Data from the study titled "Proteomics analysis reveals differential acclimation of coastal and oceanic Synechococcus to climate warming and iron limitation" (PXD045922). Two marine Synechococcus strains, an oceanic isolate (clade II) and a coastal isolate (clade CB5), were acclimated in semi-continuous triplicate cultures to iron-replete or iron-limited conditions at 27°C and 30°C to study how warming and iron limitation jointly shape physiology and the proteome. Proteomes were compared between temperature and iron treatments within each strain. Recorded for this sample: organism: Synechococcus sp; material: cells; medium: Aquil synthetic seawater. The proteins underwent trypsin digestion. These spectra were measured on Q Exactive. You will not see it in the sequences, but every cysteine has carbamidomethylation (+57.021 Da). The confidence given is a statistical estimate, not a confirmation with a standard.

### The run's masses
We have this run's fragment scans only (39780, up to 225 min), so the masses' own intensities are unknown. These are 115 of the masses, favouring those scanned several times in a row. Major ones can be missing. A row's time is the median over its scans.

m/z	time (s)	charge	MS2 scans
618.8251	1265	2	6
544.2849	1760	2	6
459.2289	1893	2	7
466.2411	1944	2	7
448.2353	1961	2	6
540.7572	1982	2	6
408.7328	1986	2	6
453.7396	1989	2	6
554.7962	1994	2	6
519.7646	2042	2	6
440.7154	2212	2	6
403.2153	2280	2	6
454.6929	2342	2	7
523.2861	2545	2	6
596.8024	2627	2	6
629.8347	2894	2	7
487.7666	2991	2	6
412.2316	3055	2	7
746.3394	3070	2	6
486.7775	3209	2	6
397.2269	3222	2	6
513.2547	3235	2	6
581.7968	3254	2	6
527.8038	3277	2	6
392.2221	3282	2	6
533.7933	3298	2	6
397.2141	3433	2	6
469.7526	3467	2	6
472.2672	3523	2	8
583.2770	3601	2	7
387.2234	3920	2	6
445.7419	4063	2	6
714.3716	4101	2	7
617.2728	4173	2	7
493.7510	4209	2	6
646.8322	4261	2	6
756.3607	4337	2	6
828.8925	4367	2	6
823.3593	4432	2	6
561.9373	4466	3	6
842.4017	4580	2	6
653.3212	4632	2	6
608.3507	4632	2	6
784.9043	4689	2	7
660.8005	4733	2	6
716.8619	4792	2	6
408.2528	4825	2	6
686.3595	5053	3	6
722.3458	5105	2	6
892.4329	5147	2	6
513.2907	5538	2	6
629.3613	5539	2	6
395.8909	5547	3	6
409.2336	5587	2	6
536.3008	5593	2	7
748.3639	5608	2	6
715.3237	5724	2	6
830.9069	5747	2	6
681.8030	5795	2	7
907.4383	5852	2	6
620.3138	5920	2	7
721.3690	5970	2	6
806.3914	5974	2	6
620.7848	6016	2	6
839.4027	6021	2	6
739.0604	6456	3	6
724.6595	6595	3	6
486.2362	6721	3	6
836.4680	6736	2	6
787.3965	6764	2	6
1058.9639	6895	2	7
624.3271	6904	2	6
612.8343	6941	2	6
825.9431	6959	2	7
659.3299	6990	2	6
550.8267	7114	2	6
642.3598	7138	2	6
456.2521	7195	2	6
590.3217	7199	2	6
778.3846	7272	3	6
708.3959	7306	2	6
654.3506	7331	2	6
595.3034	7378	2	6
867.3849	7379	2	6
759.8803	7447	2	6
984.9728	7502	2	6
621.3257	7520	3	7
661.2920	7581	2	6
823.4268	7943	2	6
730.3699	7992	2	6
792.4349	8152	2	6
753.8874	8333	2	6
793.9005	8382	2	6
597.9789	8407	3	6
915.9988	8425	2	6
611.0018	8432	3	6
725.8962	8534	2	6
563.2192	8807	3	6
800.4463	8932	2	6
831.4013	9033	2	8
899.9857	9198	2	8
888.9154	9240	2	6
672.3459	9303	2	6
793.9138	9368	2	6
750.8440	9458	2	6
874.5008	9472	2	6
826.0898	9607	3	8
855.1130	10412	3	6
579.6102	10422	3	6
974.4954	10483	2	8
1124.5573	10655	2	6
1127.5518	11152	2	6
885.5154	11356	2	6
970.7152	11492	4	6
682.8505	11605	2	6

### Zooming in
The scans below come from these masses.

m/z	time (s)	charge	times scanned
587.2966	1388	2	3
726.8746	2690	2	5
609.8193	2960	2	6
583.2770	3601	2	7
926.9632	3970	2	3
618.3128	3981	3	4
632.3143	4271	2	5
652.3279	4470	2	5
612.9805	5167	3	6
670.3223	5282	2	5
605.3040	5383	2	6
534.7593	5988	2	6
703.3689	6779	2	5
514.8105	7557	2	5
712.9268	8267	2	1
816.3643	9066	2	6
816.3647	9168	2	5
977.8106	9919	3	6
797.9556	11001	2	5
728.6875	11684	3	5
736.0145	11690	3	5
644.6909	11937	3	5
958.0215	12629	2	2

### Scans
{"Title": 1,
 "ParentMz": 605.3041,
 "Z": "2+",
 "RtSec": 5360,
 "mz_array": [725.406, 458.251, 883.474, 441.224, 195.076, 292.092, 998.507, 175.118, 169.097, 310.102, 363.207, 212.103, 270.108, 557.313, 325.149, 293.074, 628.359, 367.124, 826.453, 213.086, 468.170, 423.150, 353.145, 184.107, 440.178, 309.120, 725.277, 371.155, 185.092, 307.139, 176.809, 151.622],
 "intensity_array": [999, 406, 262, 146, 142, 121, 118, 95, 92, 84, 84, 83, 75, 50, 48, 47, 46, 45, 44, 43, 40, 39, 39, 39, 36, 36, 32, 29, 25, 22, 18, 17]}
Putative IDs:
#1 NPDGTPAVPWR: almost certain
Annotated peaks: 175.118 -> y1 +R, 458.251 -> y3 +PW, 557.313 -> y4 +V, 628.359 -> y5 +A, 725.406 -> y6 +P, 363.207 -> y6 2+, 826.453 -> y7 +T, 883.474 -> y8 +G, 998.507 -> y9 +D, 212.103 -> b2 +NP, 441.224 -> y3-NH3, 195.076 -> b2-NH3, 309.120 -> b3-H2O, 310.102 -> b3-NH3, 367.124 -> b4-NH3, 468.170 -> b5-NH3, 184.107 -> a2, 169.097 -> internal PA, 185.092 -> internal PD-CO, 213.086 -> internal PD, 270.108 -> internal PDG, 371.155 -> internal PDGT

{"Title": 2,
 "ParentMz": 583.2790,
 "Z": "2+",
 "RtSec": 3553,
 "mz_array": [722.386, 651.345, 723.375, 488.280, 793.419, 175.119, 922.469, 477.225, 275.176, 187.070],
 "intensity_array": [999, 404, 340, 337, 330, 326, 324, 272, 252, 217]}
Putative IDs:
#1 GGEEAAYLAER: almost certain
Annotated peaks: 175.119 -> y1 +R, 488.280 -> y4 +LAE, 651.345 -> y5 +Y, 722.386 -> y6 +A, 793.419 -> y7 +A, 922.469 -> y8 +E, 187.070 -> internal GE

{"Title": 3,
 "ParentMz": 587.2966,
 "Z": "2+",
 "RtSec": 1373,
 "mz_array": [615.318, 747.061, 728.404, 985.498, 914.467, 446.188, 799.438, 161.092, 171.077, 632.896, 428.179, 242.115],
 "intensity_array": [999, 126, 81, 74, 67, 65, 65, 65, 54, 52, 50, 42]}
Putative IDs:
#1 TSADAIPQQSR: almost certain
Annotated peaks: 615.318 -> y5, 728.404 -> y6 +I, 799.438 -> y7 +A, 914.467 -> y8 +D, 985.498 -> y9 +A, 446.188 -> b5, 171.077 -> b2-H2O, 242.115 -> b3-H2O, 428.179 -> b5-H2O, 161.092 -> a2

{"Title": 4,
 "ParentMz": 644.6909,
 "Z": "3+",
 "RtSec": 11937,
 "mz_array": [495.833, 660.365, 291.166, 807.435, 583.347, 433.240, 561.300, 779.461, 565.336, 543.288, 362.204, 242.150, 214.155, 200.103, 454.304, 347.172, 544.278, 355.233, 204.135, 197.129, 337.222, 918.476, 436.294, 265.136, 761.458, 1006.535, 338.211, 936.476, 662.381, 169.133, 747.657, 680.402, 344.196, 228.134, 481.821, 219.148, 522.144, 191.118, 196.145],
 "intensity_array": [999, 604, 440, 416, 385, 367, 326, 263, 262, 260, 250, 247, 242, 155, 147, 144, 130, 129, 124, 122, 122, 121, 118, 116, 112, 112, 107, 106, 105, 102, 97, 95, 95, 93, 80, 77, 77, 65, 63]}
Putative IDs:
#1 QILVEPVFAQFVQAASGK: almost certain
Annotated peaks: 204.135 -> y2 +GK, 291.166 -> y3 +S, 362.204 -> y4 +A, 433.240 -> y5 +A, 561.300 -> y6 +Q, 660.365 -> y7 +V, 807.435 -> y8 +F, 1006.535 -> y10 +AQ, 242.150 -> b2 +QI, 355.233 -> b3 +L, 454.304 -> b4 +V, 583.347 -> b5 +E, 680.402 -> b6 +P, 779.461 -> b7 +V, 344.196 -> y4-H2O, 543.288 -> y6-H2O, 544.278 -> y6-NH3, 918.476 -> y9-NH3, 337.222 -> b3-H2O, 338.211 -> b3-NH3, 436.294 -> b4-H2O, 565.336 -> b5-H2O, 662.381 -> b6-H2O, 761.458 -> b7-H2O, 214.155 -> a2, 169.133 -> internal PV-CO, 197.129 -> internal PV, 200.103 -> internal AQ, 228.134 -> internal VQ, 347.172 -> internal FAQ

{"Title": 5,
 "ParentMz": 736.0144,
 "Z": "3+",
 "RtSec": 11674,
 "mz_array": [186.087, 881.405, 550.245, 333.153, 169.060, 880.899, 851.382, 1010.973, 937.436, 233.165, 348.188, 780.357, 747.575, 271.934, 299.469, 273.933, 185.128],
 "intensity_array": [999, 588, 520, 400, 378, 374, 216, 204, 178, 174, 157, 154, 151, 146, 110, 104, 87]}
Putative IDs:
#1 GQFISTSEIDALAAMVSDSNK plus a sodium ion in place of a proton (+21.982 Da), site not determined: about even
Annotated peaks: 348.188 -> y3 +SNK, 550.245 -> y5 +SD, 780.357 -> y7 +MV, 851.382 -> y8 +A, 880.899 -> y17 2+, 937.436 -> y18 2+ +I, 1010.973 -> y19 2+ +F, 186.087 -> b2 +GQ, 333.153 -> b3 +F, 169.060 -> b2-NH3, 185.128 -> internal AL, 881.405 -> y17 2+ isotope

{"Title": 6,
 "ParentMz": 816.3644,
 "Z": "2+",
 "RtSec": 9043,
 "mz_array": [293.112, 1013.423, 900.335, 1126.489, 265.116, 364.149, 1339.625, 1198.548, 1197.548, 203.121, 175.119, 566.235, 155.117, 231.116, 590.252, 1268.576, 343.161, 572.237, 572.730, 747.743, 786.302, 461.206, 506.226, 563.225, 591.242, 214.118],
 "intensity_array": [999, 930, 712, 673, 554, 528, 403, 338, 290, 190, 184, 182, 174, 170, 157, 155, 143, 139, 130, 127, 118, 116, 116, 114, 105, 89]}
Putative IDs:
#1 YEAYGWHVQHVADG: less likely
Annotated peaks: 1268.576 -> y11, 1339.625 -> y12 +A, 293.112 -> b2 +YE, 364.149 -> b3 +A, 343.161 -> y4-H2O, 566.235 -> b5-H2O, 265.116 -> a2

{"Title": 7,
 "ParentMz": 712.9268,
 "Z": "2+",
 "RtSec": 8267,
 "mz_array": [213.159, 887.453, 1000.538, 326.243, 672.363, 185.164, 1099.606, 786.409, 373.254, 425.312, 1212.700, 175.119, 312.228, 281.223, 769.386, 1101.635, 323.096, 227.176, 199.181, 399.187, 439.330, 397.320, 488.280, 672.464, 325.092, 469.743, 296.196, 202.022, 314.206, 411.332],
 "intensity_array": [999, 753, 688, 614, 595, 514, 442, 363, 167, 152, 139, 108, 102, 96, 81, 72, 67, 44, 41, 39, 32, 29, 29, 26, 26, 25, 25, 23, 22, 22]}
Putative IDs:
#1 VLIVLTNPSDVVR: almost certain
Annotated peaks: 175.119 -> y1 +R, 373.254 -> y3 +VV, 488.280 -> y4 +D, 672.363 -> y6 +PS, 786.409 -> y7 +N, 887.453 -> y8 +T, 1000.538 -> y9 +L, 1099.606 -> y10 +V, 1212.700 -> y11 +I, 213.159 -> b2 +VL, 326.243 -> b3 +I, 425.312 -> b4 +V, 769.386 -> y7-NH3, 185.164 -> a2, 199.181 -> internal LI-CO, 227.176 -> internal LI, 296.196 -> internal VLT-H2O, 314.206 -> internal VLT, 399.187 -> internal PSDV, 439.330 -> internal LIVL

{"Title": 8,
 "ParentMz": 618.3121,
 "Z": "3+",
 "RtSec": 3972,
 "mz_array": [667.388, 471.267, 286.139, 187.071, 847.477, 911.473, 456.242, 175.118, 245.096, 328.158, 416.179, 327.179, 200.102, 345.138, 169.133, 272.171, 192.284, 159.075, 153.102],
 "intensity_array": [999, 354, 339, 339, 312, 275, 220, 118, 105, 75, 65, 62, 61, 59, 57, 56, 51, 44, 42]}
Putative IDs:
#1 GEVLSEQAQPM(+15.99)PVGAAPR: highly likely
Annotated peaks: 175.118 -> y1 +R, 272.171 -> y2 +P, 471.267 -> y5 +GAA, 667.388 -> y7 +PV, 911.473 -> y9 +PM(+15.99), 456.242 -> y9 2+, 187.071 -> b2 +GE, 286.139 -> b3 +V, 847.477 -> y9-CH4SO, 159.075 -> a2, 200.102 -> internal QA, 245.096 -> internal PM(+15.99), 328.158 -> internal QAQ, 345.138 -> internal SEQ, 416.179 -> internal SEQA

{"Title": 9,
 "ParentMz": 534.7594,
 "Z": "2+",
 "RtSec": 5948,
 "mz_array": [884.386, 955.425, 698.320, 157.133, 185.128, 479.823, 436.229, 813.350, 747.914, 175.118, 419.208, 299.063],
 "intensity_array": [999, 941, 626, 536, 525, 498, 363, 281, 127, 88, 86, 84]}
Putative IDs:
#1 IAADFDNFR: almost certain
Annotated peaks: 175.118 -> y1 +R, 436.229 -> y3 +NF, 698.320 -> y5 +FD, 813.350 -> y6 +D, 884.386 -> y7 +A, 955.425 -> y8 +A, 185.128 -> b2 +IA, 157.133 -> a2

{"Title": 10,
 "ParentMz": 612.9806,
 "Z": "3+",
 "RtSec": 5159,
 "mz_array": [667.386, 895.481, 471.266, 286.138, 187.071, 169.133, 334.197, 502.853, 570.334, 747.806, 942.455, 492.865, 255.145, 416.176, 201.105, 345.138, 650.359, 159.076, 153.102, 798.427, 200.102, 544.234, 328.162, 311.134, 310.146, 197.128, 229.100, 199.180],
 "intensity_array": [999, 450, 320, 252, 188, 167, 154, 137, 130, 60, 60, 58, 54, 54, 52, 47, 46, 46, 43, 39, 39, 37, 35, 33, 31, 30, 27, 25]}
Relative to scan 8, this peptide measures about 15.99 Da lighter. Recurring here: scan 8's b2, b3, y5 and y7. Moved by the same mass: that scan's y9 to 895.481.
Putative IDs:
#1 GEVLSEQAQPMPVGAAPR: highly likely
Annotated peaks: 471.266 -> y5, 570.334 -> y6 +V, 667.386 -> y7 +P, 334.197 -> y7 2+, 798.427 -> y8 +M, 895.481 -> y9 +P, 187.071 -> b2 +GE, 286.138 -> b3 +V, 942.455 -> b9, 255.145 -> y2-NH3, 650.359 -> y7-NH3, 159.076 -> a2, 169.133 -> internal PV-CO, 197.128 -> internal PV, 200.102 -> internal QA, 201.105 -> internal PM-CO, 229.100 -> internal PM, 328.162 -> internal QAQ, 345.138 -> internal SEQ, 416.176 -> internal SEQA

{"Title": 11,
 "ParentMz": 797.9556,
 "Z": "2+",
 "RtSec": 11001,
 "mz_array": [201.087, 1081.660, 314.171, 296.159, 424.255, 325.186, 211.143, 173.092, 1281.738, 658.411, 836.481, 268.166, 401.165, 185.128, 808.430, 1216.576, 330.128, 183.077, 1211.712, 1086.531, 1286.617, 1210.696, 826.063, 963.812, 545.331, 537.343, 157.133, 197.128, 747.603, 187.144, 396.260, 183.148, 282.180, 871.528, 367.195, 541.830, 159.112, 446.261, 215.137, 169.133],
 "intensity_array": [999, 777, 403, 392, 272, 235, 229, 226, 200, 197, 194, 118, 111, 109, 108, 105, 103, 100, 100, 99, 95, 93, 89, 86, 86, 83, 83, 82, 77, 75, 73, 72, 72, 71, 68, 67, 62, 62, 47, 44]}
Putative IDs:
#1 EAIAEPLNVIVEAVK: almost certain
Annotated peaks: 446.261 -> y4, 545.331 -> y5 +V, 658.411 -> y6 +I, 871.528 -> y8 +NV, 1081.660 -> y10 +PL, 1210.696 -> y11 +E, 1281.738 -> y12 +A, 201.087 -> b2 +EA, 314.171 -> b3 +I, 183.077 -> b2-H2O, 296.159 -> b3-H2O, 367.195 -> b4-H2O, 173.092 -> a2, 157.133 -> internal AI-CO, 183.148 -> internal PL-CO, 185.128 -> internal AI, 211.143 -> internal PL, 325.186 -> internal PLN, 424.255 -> internal PLNV, 537.343 -> internal PLNVI

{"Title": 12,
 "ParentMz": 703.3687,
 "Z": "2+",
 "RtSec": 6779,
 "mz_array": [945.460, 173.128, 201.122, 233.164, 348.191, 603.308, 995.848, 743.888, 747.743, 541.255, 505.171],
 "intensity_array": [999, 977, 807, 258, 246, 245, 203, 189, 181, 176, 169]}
Putative IDs:
#1 SLFLDQVNDGAVK: highly likely
Annotated peaks: 603.308 -> y6, 945.460 -> y9 +DQV, 201.122 -> b2 +SL, 348.191 -> b3 +F, 173.128 -> a2

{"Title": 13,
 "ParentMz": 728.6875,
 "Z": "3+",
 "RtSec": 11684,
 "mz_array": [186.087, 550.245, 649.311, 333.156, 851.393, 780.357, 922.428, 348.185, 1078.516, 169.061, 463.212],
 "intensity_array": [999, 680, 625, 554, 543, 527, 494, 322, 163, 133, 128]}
Putative IDs:
#1 GQFISTSEIDALAAMVSDSNK: almost certain
Annotated peaks: 348.185 -> y3 +SNK, 463.212 -> y4 +D, 550.245 -> y5 +S, 649.311 -> y6 +V, 780.357 -> y7 +M, 851.393 -> y8 +A, 922.428 -> y9 +A, 186.087 -> b2 +GQ, 333.156 -> b3 +F, 1078.516 -> b10, 169.061 -> b2-NH3

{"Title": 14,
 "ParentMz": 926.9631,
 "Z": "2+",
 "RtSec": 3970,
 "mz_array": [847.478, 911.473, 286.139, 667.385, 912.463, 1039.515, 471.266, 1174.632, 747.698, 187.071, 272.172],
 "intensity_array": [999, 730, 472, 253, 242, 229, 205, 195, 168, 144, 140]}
Same neutral mass as scan 8, in a different charge state and at about the same time. Shared peaks include that scan's b2, b3, y2, y5, y7 and y9.
Putative IDs:
#1 GEVLSEQAQPM(+15.99)PVGAAPR: highly likely
Annotated peaks: 272.172 -> y2 +PR, 471.266 -> y5 +GAA, 667.385 -> y7 +PV, 911.473 -> y9 +PM(+15.99), 187.071 -> b2 +GE, 286.139 -> b3 +V, 847.478 -> y9-CH4SO, 1174.632 -> y12-CH4SO

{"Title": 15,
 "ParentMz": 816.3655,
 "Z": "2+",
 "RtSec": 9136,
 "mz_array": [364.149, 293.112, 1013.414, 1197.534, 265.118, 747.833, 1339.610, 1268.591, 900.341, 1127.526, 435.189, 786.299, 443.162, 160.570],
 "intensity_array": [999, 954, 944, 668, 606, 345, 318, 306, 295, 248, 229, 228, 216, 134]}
Putative IDs:
#1 YEAYGWHVQHVADG: about even
Annotated peaks: 1268.591 -> y11, 1339.610 -> y12 +A, 293.112 -> b2 +YE, 364.149 -> b3 +A, 265.118 -> a2

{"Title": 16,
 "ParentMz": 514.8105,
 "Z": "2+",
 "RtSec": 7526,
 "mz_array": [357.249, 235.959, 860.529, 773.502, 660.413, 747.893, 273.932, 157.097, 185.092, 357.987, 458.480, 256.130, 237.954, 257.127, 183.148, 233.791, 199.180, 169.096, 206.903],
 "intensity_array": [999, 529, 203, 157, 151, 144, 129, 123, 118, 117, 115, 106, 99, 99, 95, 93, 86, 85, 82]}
Putative IDs:
#1 APSLGFVPLK: highly likely
Annotated peaks: 357.249 -> y3 +PLK, 660.413 -> y6 +GFV, 773.502 -> y7 +L, 860.529 -> y8 +S, 169.096 -> b2 +AP, 256.130 -> b3 +S, 157.097 -> internal PS-CO, 185.092 -> internal PS

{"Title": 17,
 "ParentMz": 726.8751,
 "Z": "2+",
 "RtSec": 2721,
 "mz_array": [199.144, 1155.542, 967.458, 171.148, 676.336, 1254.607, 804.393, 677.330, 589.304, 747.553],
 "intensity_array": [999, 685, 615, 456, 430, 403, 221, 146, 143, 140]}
Putative IDs:
#1 VVVSTYQSASGAGAR: almost certain
Annotated peaks: 589.304 -> y7, 676.336 -> y8 +S, 804.393 -> y9 +Q, 967.458 -> y10 +Y, 1155.542 -> y12 +ST, 1254.607 -> y13 +V, 199.144 -> b2 +VV, 171.148 -> a2

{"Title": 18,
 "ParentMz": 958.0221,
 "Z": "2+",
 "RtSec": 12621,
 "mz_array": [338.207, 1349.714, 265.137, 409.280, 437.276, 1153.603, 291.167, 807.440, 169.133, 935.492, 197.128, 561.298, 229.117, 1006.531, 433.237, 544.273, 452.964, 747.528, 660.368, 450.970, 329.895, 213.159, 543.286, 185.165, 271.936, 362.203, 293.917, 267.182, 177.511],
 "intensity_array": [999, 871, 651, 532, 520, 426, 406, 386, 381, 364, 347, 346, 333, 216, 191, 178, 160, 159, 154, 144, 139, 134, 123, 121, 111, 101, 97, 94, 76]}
Compared with scan 4, the neutral mass is about 17.02 Da lighter. Shared peaks include that scan's y3, y4, y5, y6, y7, y8 and y10. Shifted by that mass: scan 4's b3 to 338.207, b4 to 437.276.
Putative IDs:
#1 (-17.03)-QILVEPVFAQFVQAASGK: almost certain
Annotated peaks: 291.167 -> y3 +SGK, 362.203 -> y4 +A, 433.237 -> y5 +A, 561.298 -> y6 +Q, 660.368 -> y7 +V, 807.440 -> y8 +F, 935.492 -> y9 +Q, 1006.531 -> y10 +A, 1153.603 -> y11 +F, 1349.714 -> y13 +PV, 338.207 -> b3 +(-17.03)-QIL, 437.276 -> b4 +V, 543.286 -> y6-H2O, 544.273 -> y6-NH3, 197.128 -> a2, 409.280 -> a4, 185.165 -> internal LV-CO, 213.159 -> internal LV, 229.117 -> internal VE

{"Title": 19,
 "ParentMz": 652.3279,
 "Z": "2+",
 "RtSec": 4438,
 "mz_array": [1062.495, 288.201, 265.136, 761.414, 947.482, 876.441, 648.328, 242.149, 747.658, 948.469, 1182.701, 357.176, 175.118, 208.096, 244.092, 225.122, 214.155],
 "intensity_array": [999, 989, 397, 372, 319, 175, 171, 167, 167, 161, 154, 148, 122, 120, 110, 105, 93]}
Putative IDs:
#1 LQDADLSGTDLR: almost certain
Annotated peaks: 175.118 -> y1 +R, 288.201 -> y2 +L, 648.328 -> y6, 761.414 -> y7 +L, 876.441 -> y8 +D, 947.482 -> y9 +A, 1062.495 -> y10 +D, 242.149 -> b2 +LQ, 357.176 -> b3 +D, 225.122 -> b2-NH3, 214.155 -> a2, 244.092 -> internal QD

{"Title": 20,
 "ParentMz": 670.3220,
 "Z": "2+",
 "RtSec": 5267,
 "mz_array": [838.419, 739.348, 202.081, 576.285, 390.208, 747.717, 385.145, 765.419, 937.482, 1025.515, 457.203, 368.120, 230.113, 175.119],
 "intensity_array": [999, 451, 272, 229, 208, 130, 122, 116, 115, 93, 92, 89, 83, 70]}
Putative IDs:
#1 SNNSVVYWGTGR: almost certain
Annotated peaks: 175.119 -> y1 +R, 390.208 -> y4 +GTG, 576.285 -> y5 +W, 739.348 -> y6 +Y, 838.419 -> y7 +V, 937.482 -> y8 +V, 202.081 -> b2 +SN, 385.145 -> b4-H2O

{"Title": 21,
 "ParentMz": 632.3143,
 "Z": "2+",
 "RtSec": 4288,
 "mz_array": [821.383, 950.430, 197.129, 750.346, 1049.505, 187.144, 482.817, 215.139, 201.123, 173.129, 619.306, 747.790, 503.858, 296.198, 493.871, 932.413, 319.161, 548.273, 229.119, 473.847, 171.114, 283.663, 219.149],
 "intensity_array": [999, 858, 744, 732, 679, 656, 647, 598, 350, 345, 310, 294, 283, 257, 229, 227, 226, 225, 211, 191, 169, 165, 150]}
Putative IDs:
#1 ITVEAMATQGDK: almost certain
Annotated peaks: 319.161 -> y3 +GDK, 548.273 -> y5 +TQ, 619.306 -> y6 +A, 750.346 -> y7 +M, 821.383 -> y8 +A, 950.430 -> y9 +E, 1049.505 -> y10 +V, 215.139 -> b2 +IT, 932.413 -> y9-H2O, 197.129 -> b2-H2O, 296.198 -> b3-H2O, 187.144 -> a2, 173.129 -> internal TV-CO, 201.123 -> internal TV, 229.119 -> internal VE

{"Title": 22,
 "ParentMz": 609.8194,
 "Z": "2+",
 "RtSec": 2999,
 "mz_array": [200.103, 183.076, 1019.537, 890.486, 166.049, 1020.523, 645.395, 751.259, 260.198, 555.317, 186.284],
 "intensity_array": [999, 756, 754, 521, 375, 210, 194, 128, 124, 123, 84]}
Putative IDs:
#1 AQEGSTGTNLLK: highly likely
Annotated peaks: 260.198 -> y2 +LK, 645.395 -> y6, 890.486 -> y9 +GST, 1019.537 -> y10 +E, 200.103 -> b2 +AQ, 183.076 -> b2-NH3

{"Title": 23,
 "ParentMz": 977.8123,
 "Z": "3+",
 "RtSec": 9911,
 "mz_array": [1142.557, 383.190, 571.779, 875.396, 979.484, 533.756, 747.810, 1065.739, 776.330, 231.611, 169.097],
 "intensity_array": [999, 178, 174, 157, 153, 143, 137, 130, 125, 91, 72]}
Putative IDs:
#1 GIYPAVDPLDSTSTMLQPAVVGDEHYR: about even
Annotated peaks: 776.330 -> y6, 875.396 -> y7 +V, 1142.557 -> y10 +PAV, 571.779 -> y10 2+, 169.097 -> internal PA, 383.190 -> internal PAVD

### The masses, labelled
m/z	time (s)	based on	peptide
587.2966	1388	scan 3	TSADAIPQQSR
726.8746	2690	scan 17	VVVSTYQSASGAGAR
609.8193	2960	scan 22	AQEGSTGTNLLK
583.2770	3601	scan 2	GGEEAAYLAER
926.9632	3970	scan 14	GEVLSEQAQPM(+15.99)PVGAAPR
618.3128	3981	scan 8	GEVLSEQAQPM(+15.99)PVGAAPR
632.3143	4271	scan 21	ITVEAMATQGDK
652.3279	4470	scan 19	LQDADLSGTDLR
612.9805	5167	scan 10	GEVLSEQAQPMPVGAAPR
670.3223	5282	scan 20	SNNSVVYWGTGR
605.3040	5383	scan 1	NPDGTPAVPWR
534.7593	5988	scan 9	IAADFDNFR
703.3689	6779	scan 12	SLFLDQVNDGAVK
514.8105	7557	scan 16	APSLGFVPLK
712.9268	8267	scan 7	VLIVLTNPSDVVR
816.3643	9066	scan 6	YEAYGWHVQHVADG (only a guess)
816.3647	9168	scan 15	YEAYGWHVQHVADG (uncertain)
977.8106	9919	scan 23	GIYPAVDPLDSTSTMLQPAVVGDEHYR (uncertain)
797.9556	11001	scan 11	EAIAEPLNVIVEAVK
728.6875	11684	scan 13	GQFISTSEIDALAAMVSDSNK
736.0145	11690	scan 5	GQFISTSEIDALAAMVSDSNK, carrying a sodium ion in place of a proton (+21.982 Da) at an undetermined site (only a guess)
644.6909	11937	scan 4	QILVEPVFAQFVQAASGK
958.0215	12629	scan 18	(-17.03)-QILVEPVFAQFVQAASGK